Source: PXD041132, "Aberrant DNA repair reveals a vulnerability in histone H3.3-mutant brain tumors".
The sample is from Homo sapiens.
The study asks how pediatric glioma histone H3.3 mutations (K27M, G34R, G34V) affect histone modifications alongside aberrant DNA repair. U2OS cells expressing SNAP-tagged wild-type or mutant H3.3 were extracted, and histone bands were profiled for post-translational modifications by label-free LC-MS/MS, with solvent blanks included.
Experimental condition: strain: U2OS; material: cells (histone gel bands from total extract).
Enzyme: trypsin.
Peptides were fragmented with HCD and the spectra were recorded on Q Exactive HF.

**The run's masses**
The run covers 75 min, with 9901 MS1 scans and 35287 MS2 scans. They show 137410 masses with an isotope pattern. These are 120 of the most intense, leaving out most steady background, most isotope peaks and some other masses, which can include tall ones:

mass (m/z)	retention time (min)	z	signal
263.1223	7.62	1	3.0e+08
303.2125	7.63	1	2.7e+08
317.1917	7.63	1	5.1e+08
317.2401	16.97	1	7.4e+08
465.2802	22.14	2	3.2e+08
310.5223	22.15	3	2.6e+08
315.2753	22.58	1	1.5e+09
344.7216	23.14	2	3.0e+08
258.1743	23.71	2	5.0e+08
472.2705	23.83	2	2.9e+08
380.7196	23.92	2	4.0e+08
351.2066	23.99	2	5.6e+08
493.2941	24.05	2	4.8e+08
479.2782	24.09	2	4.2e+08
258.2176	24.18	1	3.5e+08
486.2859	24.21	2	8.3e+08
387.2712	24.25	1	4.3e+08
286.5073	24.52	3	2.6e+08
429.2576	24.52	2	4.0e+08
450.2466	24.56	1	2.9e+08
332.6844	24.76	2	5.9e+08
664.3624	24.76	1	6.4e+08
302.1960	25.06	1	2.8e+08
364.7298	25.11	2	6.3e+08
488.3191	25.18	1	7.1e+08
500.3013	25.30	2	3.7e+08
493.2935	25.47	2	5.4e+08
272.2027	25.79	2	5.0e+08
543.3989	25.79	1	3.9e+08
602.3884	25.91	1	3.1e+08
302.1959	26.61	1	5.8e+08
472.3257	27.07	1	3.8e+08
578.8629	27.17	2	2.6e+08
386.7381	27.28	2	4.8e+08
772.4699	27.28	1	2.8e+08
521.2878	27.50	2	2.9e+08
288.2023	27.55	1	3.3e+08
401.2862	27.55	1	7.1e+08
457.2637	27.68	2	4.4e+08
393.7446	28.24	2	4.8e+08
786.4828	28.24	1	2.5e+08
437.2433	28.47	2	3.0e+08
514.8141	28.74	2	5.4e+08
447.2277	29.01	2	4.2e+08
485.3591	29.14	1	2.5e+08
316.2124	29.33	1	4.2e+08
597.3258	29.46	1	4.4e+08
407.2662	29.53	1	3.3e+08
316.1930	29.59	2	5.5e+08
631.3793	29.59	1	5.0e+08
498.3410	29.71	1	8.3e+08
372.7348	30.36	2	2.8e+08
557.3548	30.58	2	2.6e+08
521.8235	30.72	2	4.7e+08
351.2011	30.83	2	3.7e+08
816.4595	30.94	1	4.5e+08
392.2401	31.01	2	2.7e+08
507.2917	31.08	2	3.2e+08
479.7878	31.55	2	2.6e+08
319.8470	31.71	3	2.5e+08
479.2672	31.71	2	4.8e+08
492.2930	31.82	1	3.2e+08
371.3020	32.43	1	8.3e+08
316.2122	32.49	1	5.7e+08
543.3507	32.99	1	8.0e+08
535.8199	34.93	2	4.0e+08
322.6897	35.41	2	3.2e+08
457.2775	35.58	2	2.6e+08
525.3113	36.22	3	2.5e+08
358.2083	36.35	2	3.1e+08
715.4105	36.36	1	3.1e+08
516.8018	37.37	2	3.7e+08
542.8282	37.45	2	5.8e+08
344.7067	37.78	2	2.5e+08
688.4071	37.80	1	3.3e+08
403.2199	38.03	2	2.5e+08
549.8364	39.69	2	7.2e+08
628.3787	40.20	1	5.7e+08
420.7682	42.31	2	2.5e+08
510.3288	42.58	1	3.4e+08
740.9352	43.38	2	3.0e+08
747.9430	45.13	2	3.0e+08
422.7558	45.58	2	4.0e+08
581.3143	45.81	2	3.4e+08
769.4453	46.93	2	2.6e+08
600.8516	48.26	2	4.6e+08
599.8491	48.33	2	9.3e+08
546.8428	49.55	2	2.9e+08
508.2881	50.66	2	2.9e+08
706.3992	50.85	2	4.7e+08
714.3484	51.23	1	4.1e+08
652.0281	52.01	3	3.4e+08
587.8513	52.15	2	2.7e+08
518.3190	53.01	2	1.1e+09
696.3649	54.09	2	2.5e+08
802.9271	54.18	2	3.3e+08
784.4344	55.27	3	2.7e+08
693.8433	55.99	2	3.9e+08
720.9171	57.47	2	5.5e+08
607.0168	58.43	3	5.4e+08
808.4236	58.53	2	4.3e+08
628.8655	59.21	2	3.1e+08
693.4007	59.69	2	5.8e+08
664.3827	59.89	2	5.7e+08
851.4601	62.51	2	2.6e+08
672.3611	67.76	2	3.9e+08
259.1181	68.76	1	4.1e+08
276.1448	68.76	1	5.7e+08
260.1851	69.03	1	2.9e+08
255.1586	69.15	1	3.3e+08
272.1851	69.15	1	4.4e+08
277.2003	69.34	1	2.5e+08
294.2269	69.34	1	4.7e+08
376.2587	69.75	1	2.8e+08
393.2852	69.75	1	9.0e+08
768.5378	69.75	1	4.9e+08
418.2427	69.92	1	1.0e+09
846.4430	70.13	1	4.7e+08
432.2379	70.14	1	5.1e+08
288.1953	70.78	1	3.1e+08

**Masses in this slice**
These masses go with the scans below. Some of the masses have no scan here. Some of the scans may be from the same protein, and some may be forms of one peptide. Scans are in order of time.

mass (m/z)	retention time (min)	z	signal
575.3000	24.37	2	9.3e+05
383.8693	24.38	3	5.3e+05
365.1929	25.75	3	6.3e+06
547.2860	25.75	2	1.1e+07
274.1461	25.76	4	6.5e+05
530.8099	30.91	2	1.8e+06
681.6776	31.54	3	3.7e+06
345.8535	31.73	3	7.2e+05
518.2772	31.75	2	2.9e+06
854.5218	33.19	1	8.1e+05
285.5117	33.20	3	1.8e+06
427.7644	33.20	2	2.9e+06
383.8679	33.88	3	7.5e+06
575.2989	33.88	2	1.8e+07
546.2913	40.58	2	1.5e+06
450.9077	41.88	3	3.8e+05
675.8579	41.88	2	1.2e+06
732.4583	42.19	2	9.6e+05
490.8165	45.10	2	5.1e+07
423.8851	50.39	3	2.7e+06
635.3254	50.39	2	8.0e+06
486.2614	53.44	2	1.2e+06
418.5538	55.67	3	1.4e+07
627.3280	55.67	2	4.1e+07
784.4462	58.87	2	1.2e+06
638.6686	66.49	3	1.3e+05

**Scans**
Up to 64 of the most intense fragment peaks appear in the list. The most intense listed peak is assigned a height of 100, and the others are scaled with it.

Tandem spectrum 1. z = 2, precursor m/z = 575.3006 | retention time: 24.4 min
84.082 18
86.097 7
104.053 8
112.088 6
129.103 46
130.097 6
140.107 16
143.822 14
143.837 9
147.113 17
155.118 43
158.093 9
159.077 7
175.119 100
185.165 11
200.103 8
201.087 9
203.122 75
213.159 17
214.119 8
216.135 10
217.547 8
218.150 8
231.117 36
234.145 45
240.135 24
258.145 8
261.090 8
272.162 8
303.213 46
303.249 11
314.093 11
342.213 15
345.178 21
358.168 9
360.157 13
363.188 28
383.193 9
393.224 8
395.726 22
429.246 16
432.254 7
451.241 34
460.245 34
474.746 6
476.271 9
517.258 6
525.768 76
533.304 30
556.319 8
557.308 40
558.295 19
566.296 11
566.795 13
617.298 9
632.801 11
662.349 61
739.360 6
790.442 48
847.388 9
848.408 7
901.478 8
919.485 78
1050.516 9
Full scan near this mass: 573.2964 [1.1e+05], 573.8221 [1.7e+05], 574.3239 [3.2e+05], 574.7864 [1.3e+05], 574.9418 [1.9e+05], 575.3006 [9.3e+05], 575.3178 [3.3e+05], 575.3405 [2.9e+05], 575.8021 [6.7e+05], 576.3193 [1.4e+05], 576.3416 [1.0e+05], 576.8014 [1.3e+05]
Peptide call: VMEKETEKR, 99%
Protein: Erlin-1 (ERLIN1, O75477)
Peak identities:
* 175.119 = y(1)
* 919.485 = y(7)
* 525.768 = y(8)^2
* 203.122 = a(2)
* 662.349 = y(5)
* 790.442 = y(6)
* 303.213 = y(2)
* 231.117 = b(2)
* 451.241 = y(7)-H2O^2
* 460.245 = y(7)^2
* 533.304 = y(4)
* 240.135 = internal EK-H2O
* 395.726 = y(6)^2
* 84.082 = immonium K-NH3
* 566.795 = prec-NH3^2
* 360.157 = b(3)
* 566.296 = prec-H2O^2
* 1050.516 = y(8)
* 847.388 = b(7)
* 158.093 = y(1)-NH3
* 617.298 = b(5)
* 901.478 = y(7)-H2O
* 261.090 = internal ME
* 258.145 = internal EK
* 104.053 = immonium M
* 432.254 = y(3)
* 112.088 = immonium R-NH3
* 517.258 = y(8)-NH3^2

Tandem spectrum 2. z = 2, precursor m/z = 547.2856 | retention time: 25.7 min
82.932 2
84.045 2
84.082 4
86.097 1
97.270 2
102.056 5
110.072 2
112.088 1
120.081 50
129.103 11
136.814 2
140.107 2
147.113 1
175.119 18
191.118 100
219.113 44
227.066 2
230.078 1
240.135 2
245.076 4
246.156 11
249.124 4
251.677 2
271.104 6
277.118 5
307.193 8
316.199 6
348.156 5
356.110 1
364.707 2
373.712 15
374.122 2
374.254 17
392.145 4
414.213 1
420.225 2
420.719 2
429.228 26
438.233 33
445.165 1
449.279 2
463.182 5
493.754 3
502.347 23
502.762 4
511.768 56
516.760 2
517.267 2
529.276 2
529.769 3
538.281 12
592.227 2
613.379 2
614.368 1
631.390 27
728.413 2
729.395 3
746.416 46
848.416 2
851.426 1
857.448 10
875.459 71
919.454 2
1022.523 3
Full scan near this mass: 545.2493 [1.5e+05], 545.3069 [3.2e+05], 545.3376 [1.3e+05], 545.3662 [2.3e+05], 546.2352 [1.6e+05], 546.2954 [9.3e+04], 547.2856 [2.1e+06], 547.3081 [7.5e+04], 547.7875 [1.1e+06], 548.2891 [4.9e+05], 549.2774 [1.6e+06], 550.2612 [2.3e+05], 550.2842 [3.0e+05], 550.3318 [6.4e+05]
Peptide call: AFEDEKKAR, 99%
Protein: Proliferation-associated protein 2G4 (PA2G4, Q9UQ80)
Peak identities:
* 191.118 = a(2)
* 875.459 = y(7)
* 511.768 = y(8)^2
* 120.081 = immonium F
* 746.416 = y(6)
* 219.113 = b(2)
* 438.233 = y(7)^2
* 631.390 = y(5)
* 429.228 = y(7)-H2O^2
* 502.347 = y(4)
* 175.119 = y(1)
* 374.254 = y(3)
* 373.712 = y(6)^2
* 538.281 = prec-H2O^2
* 246.156 = y(2)
* 857.448 = y(7)-H2O
* 307.193 = y(5)-H2O^2
* 316.199 = y(5)^2
* 277.118 = internal FE
* 463.182 = b(4)
* 102.056 = immonium E
* 348.156 = b(3)
* 249.124 = internal FE-CO
* 502.762 = y(8)-H2O^2
* 245.076 = internal ED
* 392.145 = internal FED
* 84.082 = immonium K-NH3
* 729.395 = y(6)-NH3
* 1022.523 = y(8)
* 728.413 = y(6)-H2O
* 592.227 = b(5)
* 919.454 = b(8)
* 613.379 = y(5)-H2O
* 251.677 = y(4)^2
* 848.416 = b(7)
* 364.707 = y(6)-H2O^2
* 84.045 = immonium E-H2O
* 374.122 = internal EDE
* 227.066 = internal ED-H2O
* 614.368 = y(5)-NH3
* 112.088 = immonium R-NH3
* 356.110 = internal EDE-H2O

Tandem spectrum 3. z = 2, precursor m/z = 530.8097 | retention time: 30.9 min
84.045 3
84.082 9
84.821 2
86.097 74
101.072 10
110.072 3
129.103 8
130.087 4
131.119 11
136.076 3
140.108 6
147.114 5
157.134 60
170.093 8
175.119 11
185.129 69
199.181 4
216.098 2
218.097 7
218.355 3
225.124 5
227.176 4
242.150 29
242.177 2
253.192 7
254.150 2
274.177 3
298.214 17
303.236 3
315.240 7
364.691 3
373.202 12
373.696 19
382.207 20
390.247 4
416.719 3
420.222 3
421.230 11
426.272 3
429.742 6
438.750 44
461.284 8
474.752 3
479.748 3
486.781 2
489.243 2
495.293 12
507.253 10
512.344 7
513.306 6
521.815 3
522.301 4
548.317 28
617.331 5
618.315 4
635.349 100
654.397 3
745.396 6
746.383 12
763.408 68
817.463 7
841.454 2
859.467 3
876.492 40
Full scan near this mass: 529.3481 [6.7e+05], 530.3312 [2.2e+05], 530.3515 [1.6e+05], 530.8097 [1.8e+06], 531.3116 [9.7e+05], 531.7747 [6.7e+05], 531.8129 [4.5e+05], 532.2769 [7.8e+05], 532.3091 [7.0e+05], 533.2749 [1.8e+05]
Peptide call: ALLQSSASRK, 99%
Protein: Proliferation-associated protein 2G4 (PA2G4, Q9UQ80)
Peak identities:
* 635.349 = y(6)
* 86.097 = immonium L/I
* 185.129 = b(2)
* 763.408 = y(7)
* 157.134 = a(2)
* 438.750 = y(8)^2
* 876.492 = y(8)
* 242.150 = internal LQ
* 548.317 = y(5)
* 382.207 = y(7)^2
* 373.696 = y(7)-NH3^2
* 298.214 = b(3)
* 373.202 = y(7)-H2O^2
* 746.383 = y(7)-NH3
* 495.293 = y(9)^2
* 101.072 = immonium Q
* 84.082 = immonium K-NH3
* 461.284 = y(4)
* 129.103 = y(1)-H2O
* 429.742 = y(8)-H2O^2
* 513.306 = b(5)
* 745.396 = y(7)-H2O
* 147.114 = y(1)
* 199.181 = internal LL-CO
* 390.247 = y(3)
* 522.301 = prec-NH3^2
* 130.087 = y(1)-NH3
* 227.176 = internal LL
* 859.467 = y(8)-NH3
* 84.045 = immonium Q-NH3
* 426.272 = b(4)
* 486.781 = y(9)-NH3^2
* 216.098 = internal QS

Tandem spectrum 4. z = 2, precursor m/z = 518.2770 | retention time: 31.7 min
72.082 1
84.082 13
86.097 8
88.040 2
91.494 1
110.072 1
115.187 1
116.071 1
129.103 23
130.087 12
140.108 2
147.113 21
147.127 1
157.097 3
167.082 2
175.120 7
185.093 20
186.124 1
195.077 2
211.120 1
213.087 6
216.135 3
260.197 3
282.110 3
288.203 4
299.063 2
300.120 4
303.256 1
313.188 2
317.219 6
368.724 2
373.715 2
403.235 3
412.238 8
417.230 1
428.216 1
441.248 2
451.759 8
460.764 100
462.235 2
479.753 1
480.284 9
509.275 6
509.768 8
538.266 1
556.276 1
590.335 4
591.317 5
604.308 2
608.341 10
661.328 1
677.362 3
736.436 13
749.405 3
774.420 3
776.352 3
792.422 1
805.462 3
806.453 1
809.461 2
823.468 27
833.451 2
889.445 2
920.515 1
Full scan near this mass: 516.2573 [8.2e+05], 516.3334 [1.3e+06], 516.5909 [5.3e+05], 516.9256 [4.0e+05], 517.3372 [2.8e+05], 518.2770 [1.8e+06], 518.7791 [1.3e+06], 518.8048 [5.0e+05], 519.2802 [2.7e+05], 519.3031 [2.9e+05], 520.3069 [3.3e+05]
Peptide call: DPSKQYGLK, 99%
Protein: Proliferation-associated protein 2G4 (PA2G4, Q9UQ80)
Peak identities:
* 460.764 = y(8)^2
* 823.468 = y(7)
* 129.103 = y(1)-H2O
* 147.113 = y(1)
* 185.093 = a(2)
* 84.082 = immonium K-NH3
* 736.436 = y(6)
* 130.087 = y(1)-NH3
* 608.341 = y(5)
* 480.284 = y(4)
* 451.759 = y(8)-H2O^2
* 509.768 = prec-NH3^2
* 412.238 = y(7)^2
* 86.097 = immonium L/I
* 213.087 = b(2)
* 317.219 = y(3)
* 509.275 = prec-H2O^2
* 591.317 = y(5)-NH3
* 300.120 = b(3)
* 776.352 = b(7)
* 260.197 = y(2)
* 216.135 = internal SK
* 282.110 = b(3)-H2O
* 403.235 = y(7)-H2O^2
* 805.462 = y(7)-H2O
* 368.724 = y(6)^2
* 889.445 = b(8)
* 313.188 = internal PSK
* 88.040 = a(1)
* 195.077 = b(2)-H2O
* 462.235 = internal QYGL
* 604.308 = internal PSKQY
* 441.248 = internal PSKQ
* 920.515 = y(8)
* 538.266 = b(5)-H2O
* 428.216 = b(4)
* 556.276 = b(5)
* 661.328 = internal PSKQYG

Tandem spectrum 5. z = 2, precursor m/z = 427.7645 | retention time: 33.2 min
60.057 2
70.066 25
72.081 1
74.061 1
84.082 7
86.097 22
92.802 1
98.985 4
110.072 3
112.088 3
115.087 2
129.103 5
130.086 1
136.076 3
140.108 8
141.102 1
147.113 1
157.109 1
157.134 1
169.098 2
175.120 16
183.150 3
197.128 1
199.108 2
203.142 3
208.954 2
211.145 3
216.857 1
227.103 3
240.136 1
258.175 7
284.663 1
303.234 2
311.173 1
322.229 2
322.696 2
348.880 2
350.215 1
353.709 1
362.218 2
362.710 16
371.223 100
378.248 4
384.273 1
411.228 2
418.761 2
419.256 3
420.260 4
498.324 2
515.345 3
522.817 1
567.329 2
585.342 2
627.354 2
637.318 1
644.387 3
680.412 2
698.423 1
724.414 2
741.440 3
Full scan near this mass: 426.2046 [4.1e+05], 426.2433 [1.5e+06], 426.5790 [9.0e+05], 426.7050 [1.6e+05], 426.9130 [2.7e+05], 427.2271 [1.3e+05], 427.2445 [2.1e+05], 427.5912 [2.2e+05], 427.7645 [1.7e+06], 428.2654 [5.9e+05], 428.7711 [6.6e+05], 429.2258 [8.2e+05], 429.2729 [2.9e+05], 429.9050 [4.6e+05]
Peptide call: IPEAIRR, 85%; or IPEALRR, 10%
The sequence fits with Ile and with Leu.
Protein: Erlin-1 (ERLIN1, O75477) (or a close relative)
Peak identities (best match):
* 371.223 = y(6)^2
* 70.066 = immonium P
* 86.097 = immonium L/I
* 175.120 = y(1)
* 362.710 = y(6)-NH3^2
* 258.175 = y(4)^2
* 112.088 = immonium R-NH3
* 515.345 = y(4)
* 644.387 = y(5)
* 183.150 = a(2)
* 419.256 = prec-NH3^2
* 211.145 = b(2)
* 741.440 = y(6)
* 227.103 = internal PE
* 362.218 = y(6)-H2O^2
* 724.414 = y(6)-NH3
* 680.412 = b(6)
* 418.761 = prec-H2O^2
* 567.329 = internal PEAIR
* 322.696 = y(5)^2
* 627.354 = y(5)-NH3
* 411.228 = b(4)
* 199.108 = internal PE-CO
* 157.109 = y(1)-H2O

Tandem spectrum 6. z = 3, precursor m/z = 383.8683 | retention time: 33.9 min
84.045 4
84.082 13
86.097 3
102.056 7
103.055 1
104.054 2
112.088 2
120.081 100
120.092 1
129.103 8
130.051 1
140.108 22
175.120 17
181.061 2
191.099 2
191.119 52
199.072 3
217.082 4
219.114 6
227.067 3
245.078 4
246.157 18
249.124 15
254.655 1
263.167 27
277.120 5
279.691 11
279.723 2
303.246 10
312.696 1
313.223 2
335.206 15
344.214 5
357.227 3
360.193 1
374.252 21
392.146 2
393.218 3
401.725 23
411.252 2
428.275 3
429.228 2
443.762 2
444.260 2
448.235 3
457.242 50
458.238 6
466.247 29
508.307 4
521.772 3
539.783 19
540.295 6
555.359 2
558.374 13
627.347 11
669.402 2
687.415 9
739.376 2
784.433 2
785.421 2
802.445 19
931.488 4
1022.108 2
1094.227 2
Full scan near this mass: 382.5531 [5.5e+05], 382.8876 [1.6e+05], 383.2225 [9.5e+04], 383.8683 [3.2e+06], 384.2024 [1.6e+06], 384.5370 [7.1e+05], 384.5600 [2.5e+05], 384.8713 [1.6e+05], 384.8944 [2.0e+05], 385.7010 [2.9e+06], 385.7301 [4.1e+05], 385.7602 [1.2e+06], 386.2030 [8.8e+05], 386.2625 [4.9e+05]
Compared with scan 2, this peptide measures about 56.03 Da heavier. Recurring here: that scan's b(2), y(1), y(2) and y(3). Shifted by that mass, divided by the ion's charge: that scan's y(4) to 558.374, y(4)^2 to 279.691, y(5) to 687.415, y(5)^2 to 344.214, y(6) to 802.445.
Peptide call: AFEDEK(prop)KAR, 90%
Protein: Proliferation-associated protein 2G4 (PA2G4, Q9UQ80)
Peak identities:
* 120.081 = immonium F
* 191.119 = a(2)
* 457.242 = y(7)-H2O^2
* 466.247 = y(7)^2
* 401.725 = y(6)^2
* 374.252 = y(3)
* 802.445 = y(6)
* 539.783 = y(8)^2
* 246.157 = y(2)
* 175.120 = y(1)
* 335.206 = y(5)-H2O^2
* 249.124 = internal FE-CO
* 558.374 = y(4)
* 84.082 = immonium K-NH3
* 279.691 = y(4)^2
* 687.415 = y(5)
* 102.056 = immonium E
* 219.114 = b(2)
* 344.214 = y(5)^2
* 277.120 = internal FE
* 84.045 = immonium E-H2O
* 931.488 = y(7)
* 217.082 = internal ED-CO
* 245.078 = internal ED
* 227.067 = internal ED-H2O
* 357.227 = y(3)-NH3
* 784.433 = y(6)-H2O
* 785.421 = y(6)-NH3
* 313.223 = internal K(prop)K
* 112.088 = immonium R-NH3
* 669.402 = y(5)-H2O
* 392.146 = internal FED
* 360.193 = y(8)^3

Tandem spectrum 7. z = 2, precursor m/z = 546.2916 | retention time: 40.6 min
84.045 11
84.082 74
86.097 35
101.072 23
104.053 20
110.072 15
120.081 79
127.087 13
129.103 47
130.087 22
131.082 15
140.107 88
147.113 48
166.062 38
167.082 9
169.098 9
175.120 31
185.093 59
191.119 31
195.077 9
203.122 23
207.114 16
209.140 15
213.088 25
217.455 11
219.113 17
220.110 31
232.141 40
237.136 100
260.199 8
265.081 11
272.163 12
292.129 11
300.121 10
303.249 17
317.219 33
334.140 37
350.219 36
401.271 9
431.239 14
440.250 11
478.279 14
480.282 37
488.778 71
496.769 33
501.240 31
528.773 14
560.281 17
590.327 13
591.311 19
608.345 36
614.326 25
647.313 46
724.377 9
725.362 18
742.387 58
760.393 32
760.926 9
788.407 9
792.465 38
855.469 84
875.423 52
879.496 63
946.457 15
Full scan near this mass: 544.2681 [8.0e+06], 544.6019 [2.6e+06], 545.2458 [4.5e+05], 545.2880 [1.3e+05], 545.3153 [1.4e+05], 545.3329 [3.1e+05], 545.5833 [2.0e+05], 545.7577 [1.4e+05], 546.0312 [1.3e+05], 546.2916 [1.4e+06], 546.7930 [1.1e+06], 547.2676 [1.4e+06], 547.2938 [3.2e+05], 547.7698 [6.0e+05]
Relative to scan 4, the neutral mass is about 56.03 Da heavier. Recurring here: that scan's b(2), b(3), y(1), y(2), y(3), y(4) and y(5). Moved by the same mass, divided by the ion's charge: that scan's y(6) to 792.465, y(7) to 879.496, y(7)^2 to 440.250, y(8)^2 to 488.778.
Peptide call: DPSK(prop)QYGLK, 90%
Protein: Proliferation-associated protein 2G4 (PA2G4, Q9UQ80)
Peak identities:
* 84.082 = immonium K-NH3
* 488.778 = y(8)^2
* 879.496 = y(7)
* 185.093 = a(2)
* 147.113 = y(1)
* 129.103 = y(1)-H2O
* 792.465 = y(6)
* 480.282 = y(4)
* 608.345 = y(5)
* 86.097 = immonium L/I
* 317.219 = y(3)
* 213.088 = b(2)
* 101.072 = immonium Q
* 130.087 = y(1)-NH3
* 591.311 = y(5)-NH3
* 84.045 = immonium Q-NH3
* 440.250 = y(7)^2
* 300.121 = b(3)
* 195.077 = b(2)-H2O
* 260.199 = y(2)

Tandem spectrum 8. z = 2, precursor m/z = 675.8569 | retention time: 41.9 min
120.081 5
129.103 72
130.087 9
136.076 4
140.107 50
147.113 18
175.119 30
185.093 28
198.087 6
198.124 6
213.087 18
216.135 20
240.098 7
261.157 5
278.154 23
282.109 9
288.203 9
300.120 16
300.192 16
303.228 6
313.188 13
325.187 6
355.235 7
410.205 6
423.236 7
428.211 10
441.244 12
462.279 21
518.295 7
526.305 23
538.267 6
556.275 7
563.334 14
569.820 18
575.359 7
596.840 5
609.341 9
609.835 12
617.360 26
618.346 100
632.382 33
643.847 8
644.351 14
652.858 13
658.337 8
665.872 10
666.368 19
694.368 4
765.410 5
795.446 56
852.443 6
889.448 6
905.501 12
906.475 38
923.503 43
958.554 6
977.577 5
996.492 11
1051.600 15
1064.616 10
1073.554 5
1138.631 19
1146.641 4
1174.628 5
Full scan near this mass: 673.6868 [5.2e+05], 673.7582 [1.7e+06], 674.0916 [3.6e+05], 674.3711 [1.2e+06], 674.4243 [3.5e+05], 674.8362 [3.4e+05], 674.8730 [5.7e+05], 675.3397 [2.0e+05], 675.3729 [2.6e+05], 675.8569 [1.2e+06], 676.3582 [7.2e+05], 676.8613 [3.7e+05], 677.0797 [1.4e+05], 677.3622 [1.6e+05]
Relative to scan 7, this peptide measures about 259.13 Da heavier. Shared peaks include scan 7's b(2), b(3) and y(1). Shifted by that mass, divided by the ion's charge: scan 7's y(6) to 1051.600 (y(8) here), y(7) to 1138.631 (y(9) here), y(7)^2 to 569.820 (y(9)^2 here), y(8)^2 to 618.346 (y(10)^2 here).
Peptide call: DPSKQYGLK(prop)MK, 90%
Protein: Proliferation-associated protein 2G4 (PA2G4, Q9UQ80)
Peak identities:
* 618.346 = y(10)^2
* 129.103 = y(1)-H2O
* 795.446 = y(6)
* 923.503 = y(7)
* 906.475 = y(7)-NH3
* 632.382 = y(5)
* 185.093 = a(2)
* 526.305 = y(8)^2
* 278.154 = y(2)
* 462.279 = y(3)
* 216.135 = internal SK
* 1138.631 = y(9)
* 569.820 = y(9)^2
* 213.087 = b(2)
* 147.113 = y(1)
* 300.120 = b(3)
* 1051.600 = y(8)
* 313.188 = internal PSK
* 441.244 = internal PSKQ
* 609.835 = y(10)-NH3^2
* 428.211 = b(4)
* 130.087 = y(1)-NH3
* 609.341 = y(10)-H2O^2
* 282.109 = b(3)-H2O
* 518.295 = internal YGLK(prop)
* 556.275 = b(5)
* 355.235 = internal GLK(prop)
* 575.359 = y(4)
* 889.448 = b(8)
* 410.205 = b(4)-H2O
* 538.267 = b(5)-H2O
* 198.124 = internal SK-H2O
* 1073.554 = b(9)
* 136.076 = immonium Y

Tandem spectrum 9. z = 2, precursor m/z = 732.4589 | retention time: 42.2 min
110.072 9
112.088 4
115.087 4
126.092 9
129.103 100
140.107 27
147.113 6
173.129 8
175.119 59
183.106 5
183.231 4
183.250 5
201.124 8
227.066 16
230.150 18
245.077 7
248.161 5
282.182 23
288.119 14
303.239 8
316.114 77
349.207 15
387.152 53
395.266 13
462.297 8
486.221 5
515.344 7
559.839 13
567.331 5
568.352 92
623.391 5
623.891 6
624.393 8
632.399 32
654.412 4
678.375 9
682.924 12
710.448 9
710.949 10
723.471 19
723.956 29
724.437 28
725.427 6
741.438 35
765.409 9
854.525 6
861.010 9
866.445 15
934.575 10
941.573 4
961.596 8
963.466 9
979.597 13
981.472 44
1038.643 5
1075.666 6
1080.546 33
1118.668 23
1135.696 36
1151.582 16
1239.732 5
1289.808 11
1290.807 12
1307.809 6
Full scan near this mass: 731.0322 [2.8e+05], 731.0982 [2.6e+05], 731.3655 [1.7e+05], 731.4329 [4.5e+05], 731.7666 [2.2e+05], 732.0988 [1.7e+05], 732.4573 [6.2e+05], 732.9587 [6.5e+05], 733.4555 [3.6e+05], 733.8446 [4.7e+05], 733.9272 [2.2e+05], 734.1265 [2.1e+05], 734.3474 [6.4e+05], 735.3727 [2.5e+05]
Relative to scan 5, the neutral mass is about 609.39 Da heavier. Shared peaks include that scan's y(1), y(4) and y(6). Shifted by that mass: scan 5's b(6) to 1289.808 (b(11) here).
Peptide call: VTKPK(prop)IPEAIRR, 90%
Protein: Erlin-1 (ERLIN1, O75477)
Peak identities:
* 568.352 = y(9)^2
* 175.119 = y(1)
* 1135.696 = y(9)
* 741.438 = y(6)
* 632.399 = y(10)^2
* 1118.668 = y(9)-NH3
* 395.266 = internal PK(prop)I
* 559.839 = y(9)-NH3^2
* 682.924 = y(11)^2
* 1290.807 = b(11) isotope
* 1289.808 = b(11)
* 201.124 = b(2)
* 624.393 = y(10)-NH3^2 isotope
* 173.129 = a(2)
* 515.344 = y(4)
* 854.525 = y(7)
* 623.891 = y(10)-NH3^2
* 623.391 = y(10)-H2O^2
* 1038.643 = y(8)
* 112.088 = immonium R-NH3

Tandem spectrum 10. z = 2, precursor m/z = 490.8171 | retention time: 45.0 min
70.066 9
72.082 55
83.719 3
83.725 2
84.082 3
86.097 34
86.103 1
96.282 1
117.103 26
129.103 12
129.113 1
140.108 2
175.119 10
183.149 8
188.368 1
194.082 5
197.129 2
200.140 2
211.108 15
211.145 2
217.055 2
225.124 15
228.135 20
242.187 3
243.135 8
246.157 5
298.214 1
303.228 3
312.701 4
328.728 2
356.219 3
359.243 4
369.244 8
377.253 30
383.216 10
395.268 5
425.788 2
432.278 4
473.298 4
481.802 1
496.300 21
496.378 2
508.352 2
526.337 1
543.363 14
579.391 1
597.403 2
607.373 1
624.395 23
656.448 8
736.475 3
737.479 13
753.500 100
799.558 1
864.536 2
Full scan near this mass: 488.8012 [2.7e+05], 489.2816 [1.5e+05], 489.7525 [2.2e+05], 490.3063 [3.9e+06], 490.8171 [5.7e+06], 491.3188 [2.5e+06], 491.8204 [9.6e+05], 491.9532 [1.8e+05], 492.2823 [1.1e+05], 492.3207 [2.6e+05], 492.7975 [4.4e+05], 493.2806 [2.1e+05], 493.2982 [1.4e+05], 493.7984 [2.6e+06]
Peptide call: no peptide assigned

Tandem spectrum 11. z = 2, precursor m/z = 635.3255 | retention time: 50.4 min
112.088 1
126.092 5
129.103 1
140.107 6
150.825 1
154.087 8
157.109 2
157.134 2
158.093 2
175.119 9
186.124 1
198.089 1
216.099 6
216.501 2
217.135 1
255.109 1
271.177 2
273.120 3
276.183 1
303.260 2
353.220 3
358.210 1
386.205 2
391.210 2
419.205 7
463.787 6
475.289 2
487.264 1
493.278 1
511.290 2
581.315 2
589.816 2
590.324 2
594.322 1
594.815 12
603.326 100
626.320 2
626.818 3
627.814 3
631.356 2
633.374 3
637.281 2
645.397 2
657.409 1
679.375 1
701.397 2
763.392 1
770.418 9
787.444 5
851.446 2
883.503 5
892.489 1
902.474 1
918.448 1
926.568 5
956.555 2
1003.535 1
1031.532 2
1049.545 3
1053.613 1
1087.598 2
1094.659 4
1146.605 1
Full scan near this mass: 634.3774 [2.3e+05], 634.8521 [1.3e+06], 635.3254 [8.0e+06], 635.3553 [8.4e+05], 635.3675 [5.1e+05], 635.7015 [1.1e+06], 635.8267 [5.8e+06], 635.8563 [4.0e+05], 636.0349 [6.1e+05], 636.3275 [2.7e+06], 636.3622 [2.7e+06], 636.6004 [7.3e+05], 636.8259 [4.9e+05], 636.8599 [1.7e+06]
Peptide call: RFDAM(ox)PFTLR, 90%
Protein: Proliferation-associated protein 2G4 (PA2G4, Q9UQ80)
Peak identities:
* 603.326 = prec-CH4SO^2
* 175.119 = y(1)
* 419.205 = b(3)
* 787.444 = y(7)-CH4SO
* 1049.545 = y(9)-CH4SO
* 626.818 = prec-NH3^2
* 633.374 = y(5)
* 157.109 = y(1)-H2O
* 391.210 = a(3)
* 271.177 = y(2)-NH3
* 637.281 = b(5)
* 626.320 = prec-H2O^2
* 851.446 = y(7)
* 1031.532 = b(9)-CH4SO
* 158.093 = y(1)-NH3
* 276.183 = a(2)
* 902.474 = y(8)-CH4SO
* 918.448 = b(8)-CH4SO
* 112.088 = immonium R-NH3

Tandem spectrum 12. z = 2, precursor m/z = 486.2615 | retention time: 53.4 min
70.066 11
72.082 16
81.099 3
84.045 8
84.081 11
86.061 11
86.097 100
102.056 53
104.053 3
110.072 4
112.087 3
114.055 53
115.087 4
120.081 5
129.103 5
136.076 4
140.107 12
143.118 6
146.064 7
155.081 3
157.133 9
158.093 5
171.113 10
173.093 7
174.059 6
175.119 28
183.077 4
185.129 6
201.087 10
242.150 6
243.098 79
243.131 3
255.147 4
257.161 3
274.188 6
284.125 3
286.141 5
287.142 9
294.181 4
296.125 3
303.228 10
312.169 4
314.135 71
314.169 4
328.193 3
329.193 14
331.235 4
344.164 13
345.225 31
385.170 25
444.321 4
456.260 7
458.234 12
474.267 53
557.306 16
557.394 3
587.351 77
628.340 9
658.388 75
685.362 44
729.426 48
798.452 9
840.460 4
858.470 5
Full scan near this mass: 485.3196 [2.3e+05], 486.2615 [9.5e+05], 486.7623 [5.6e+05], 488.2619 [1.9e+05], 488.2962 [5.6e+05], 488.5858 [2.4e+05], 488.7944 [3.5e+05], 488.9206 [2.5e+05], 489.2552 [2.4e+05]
Peptide call: (ac)-AEAALEAVR, 99%
Protein: Bifunctional peptidase and (3S)-lysyl hydroxylase JMJD7 (JMJD7, P0C870) (or a close relative)
Peak identities:
* 86.097 = immonium L/I
* 243.098 = b(2)
* 587.351 = y(5)
* 658.388 = y(6)
* 314.135 = b(3)
* 474.267 = y(4)
* 102.056 = immonium E
* 114.055 = b(1)
* 729.426 = y(7)
* 345.225 = y(3)
* 175.119 = y(1)
* 385.170 = b(4)
* 72.082 = immonium V
* 86.061 = a(1)
* 171.113 = internal AV
* 201.087 = internal EA
* 157.133 = internal AL-CO
* 84.045 = immonium E-H2O
* 173.093 = internal EA-CO
* 456.260 = y(4)-H2O
* 274.188 = y(2)
* 185.129 = internal AL
* 143.118 = internal AV-CO
* 858.470 = y(8)
* 158.093 = y(1)-NH3
* 286.141 = a(3)
* 314.169 = internal ALE
* 840.460 = y(8)-H2O
* 183.077 = internal EA-H2O
* 294.181 = y(5)^2
* 257.161 = y(2)-NH3
* 296.125 = b(3)-H2O
* 112.087 = immonium R-NH3

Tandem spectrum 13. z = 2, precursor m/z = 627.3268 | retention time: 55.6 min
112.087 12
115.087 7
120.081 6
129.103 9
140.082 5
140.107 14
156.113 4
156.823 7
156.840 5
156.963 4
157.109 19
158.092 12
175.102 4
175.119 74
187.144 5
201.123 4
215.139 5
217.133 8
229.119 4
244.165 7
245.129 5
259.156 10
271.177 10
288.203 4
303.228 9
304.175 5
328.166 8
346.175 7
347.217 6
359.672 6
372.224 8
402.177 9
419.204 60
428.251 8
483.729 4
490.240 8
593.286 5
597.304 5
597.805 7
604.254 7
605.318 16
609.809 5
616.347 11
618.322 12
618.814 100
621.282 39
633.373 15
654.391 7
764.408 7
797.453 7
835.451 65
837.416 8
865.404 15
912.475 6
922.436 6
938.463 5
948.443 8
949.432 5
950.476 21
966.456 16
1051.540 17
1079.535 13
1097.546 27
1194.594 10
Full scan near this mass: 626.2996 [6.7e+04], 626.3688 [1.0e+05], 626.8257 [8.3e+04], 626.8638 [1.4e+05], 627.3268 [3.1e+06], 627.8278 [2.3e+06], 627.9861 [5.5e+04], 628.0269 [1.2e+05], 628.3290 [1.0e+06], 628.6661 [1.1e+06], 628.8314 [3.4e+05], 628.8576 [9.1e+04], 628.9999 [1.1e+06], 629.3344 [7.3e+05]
Against scan 11, the neutral mass is about 16.00 Da lighter. Recurring here: scan 11's b(3), y(1) and y(5). Moved by the same mass: scan 11's b(5) to 621.282, y(7) to 835.451.
Peptide call: RFDAMPFTLR, 99%
Protein: Proliferation-associated protein 2G4 (PA2G4, Q9UQ80)
Peak identities:
* 618.814 = prec-NH3^2
* 175.119 = y(1)
* 835.451 = y(7)
* 419.204 = b(3)
* 621.282 = b(5)
* 1097.546 = y(9)
* 950.476 = y(8)
* 157.109 = y(1)-H2O
* 1051.540 = a(9)
* 966.456 = b(8)
* 865.404 = b(7)
* 633.373 = y(5)
* 1079.535 = b(9)
* 158.092 = y(1)-NH3
* 618.322 = prec-H2O^2
* 112.087 = immonium R-NH3
* 616.347 = y(5)-NH3
* 271.177 = y(2)-NH3
* 402.177 = b(3)-NH3
* 328.166 = internal PFT-H2O
* 490.240 = b(4)
* 372.224 = y(3)-NH3
* 948.443 = b(8)-H2O
* 217.133 = internal PF-CO
* 604.254 = b(5)-NH3
* 764.408 = y(6)
* 346.175 = internal PFT
* 120.081 = immonium F
* 359.672 = b(6)^2
* 245.129 = internal PF
* 187.144 = internal TL-CO
* 304.175 = b(2)
* 215.139 = internal TL
* 949.432 = b(8)-NH3
* 938.463 = a(8)
* 593.286 = a(5)
* 288.203 = y(2)
* 483.729 = b(8)^2

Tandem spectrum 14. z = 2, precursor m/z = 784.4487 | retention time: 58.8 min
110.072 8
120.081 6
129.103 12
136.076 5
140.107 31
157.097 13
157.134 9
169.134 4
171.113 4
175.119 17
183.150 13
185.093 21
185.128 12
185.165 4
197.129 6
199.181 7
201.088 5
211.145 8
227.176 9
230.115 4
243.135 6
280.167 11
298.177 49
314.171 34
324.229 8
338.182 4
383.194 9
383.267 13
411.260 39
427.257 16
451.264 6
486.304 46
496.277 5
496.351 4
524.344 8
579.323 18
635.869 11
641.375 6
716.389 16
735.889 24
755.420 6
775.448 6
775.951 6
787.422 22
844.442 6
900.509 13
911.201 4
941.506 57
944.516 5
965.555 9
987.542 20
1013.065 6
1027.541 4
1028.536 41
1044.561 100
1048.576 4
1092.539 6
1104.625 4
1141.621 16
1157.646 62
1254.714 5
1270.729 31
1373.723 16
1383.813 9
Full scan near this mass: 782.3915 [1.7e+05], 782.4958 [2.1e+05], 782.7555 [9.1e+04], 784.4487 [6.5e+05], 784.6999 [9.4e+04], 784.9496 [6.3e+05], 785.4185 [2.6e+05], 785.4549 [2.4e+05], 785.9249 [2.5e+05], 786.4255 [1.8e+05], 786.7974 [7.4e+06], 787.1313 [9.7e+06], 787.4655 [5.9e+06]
Peptide call: SPILLGSLAHQIYR, 99%
Protein: 3-hydroxyisobutyrate dehydrogenase, mitochondrial (HIBADH, P31937)
Peak identities:
* 1044.561 = y(9)
* 1157.646 = y(10)
* 298.177 = b(3)
* 411.260 = b(4)
* 1270.729 = y(11)
* 787.422 = y(6)
* 185.093 = b(2)
* 987.542 = y(8)
* 579.323 = y(4)
* 175.119 = y(1)
* 716.389 = y(5)
* 157.097 = a(2)
* 183.150 = internal PI-CO
* 900.509 = y(7)
* 383.267 = a(4)
* 185.128 = internal LA
* 280.167 = b(3)-H2O
* 635.869 = y(11)^2
* 1383.813 = y(12)
* 157.134 = internal LA-CO
* 227.176 = internal IL
* 110.072 = immonium H
* 324.229 = internal PIL
* 211.145 = internal PI
* 524.344 = b(5)
* 199.181 = internal IL-CO
* 451.264 = y(3)
* 775.951 = prec-H2O^2 isotope
* 775.448 = prec-H2O^2
* 136.076 = immonium Y
* 338.182 = y(2)
* 171.113 = internal LG
* 1027.541 = y(9)-NH3
* 496.351 = a(5)

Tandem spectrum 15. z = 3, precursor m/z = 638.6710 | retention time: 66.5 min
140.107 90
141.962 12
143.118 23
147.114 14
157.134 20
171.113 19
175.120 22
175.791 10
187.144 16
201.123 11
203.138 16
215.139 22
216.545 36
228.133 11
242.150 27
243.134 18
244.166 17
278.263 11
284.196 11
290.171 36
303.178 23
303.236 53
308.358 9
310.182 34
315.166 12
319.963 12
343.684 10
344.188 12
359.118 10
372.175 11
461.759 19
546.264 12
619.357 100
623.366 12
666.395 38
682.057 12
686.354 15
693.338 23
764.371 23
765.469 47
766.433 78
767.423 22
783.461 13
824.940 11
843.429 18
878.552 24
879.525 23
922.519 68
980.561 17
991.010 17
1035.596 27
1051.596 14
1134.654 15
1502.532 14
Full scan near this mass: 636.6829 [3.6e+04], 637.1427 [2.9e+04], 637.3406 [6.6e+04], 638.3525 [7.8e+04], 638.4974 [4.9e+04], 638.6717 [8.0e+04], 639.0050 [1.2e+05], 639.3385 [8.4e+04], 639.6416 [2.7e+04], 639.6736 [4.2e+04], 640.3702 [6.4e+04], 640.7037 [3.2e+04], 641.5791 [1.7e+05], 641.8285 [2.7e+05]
Peptide call: GLLEESSFATLFPK(prop)YR, 90%
Protein: KRR1 small subunit processome component homolog (KRR1, Q13601)
Peak identities:
* 619.357 = y(4)
* 766.433 = y(5)
* 310.182 = y(4)^2
* 879.525 = y(6)
* 143.118 = a(2)
* 175.120 = y(1)
* 171.113 = b(2)
* 980.561 = y(7)
* 1051.596 = y(8)
* 284.196 = b(3)
* 372.175 = internal LEE

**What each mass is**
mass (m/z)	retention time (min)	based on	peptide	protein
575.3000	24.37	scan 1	VMEKETEKR	ERLIN1
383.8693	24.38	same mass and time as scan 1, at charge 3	VMEKETEKR	ERLIN1
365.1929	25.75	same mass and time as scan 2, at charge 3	AFEDEKKAR	PA2G4
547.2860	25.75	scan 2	AFEDEKKAR	PA2G4
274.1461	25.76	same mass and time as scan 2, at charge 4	AFEDEKKAR	PA2G4
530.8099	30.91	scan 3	ALLQSSASRK	PA2G4
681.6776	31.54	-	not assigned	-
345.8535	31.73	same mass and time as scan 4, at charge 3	DPSKQYGLK	PA2G4
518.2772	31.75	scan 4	DPSKQYGLK	PA2G4
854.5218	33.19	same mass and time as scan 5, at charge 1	IPEAIRR	ERLIN1 (or a close relative)
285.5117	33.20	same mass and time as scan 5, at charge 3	IPEAIRR	ERLIN1 (or a close relative)
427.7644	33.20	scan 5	IPEAIRR	ERLIN1 (or a close relative)
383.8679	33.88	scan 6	AFEDEK(prop)KAR	PA2G4
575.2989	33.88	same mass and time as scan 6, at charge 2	AFEDEK(prop)KAR	PA2G4
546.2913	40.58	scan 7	DPSK(prop)QYGLK	PA2G4
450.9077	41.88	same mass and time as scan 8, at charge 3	DPSKQYGLK(prop)MK	PA2G4
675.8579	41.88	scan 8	DPSKQYGLK(prop)MK	PA2G4
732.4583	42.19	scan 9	VTKPK(prop)IPEAIRR	ERLIN1
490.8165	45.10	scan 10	not assigned	-
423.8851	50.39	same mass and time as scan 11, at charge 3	RFDAM(ox)PFTLR	PA2G4
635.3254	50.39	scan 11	RFDAM(ox)PFTLR	PA2G4
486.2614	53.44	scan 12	(ac)-AEAALEAVR	JMJD7 (or a close relative)
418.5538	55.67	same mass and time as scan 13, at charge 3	RFDAMPFTLR	PA2G4
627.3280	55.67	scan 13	RFDAMPFTLR	PA2G4
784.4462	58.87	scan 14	SPILLGSLAHQIYR	HIBADH
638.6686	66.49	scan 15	GLLEESSFATLFPK(prop)YR	KRR1

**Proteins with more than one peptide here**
- Scans 1, 5 and 9: 3 peptides of Erlin-1 (ERLIN1, O75477). These scans cover residues 172-183 and 235-243 of its 348 residues. 1 of the peptides could also come from a close relative.
- Scans 2, 3, 4, 6, 7, 8, 11 and 13: 5 peptides of Proliferation-associated protein 2G4 (PA2G4, Q9UQ80). These scans cover residues 250-260, 272-290 and 356-365 of its 394 residues.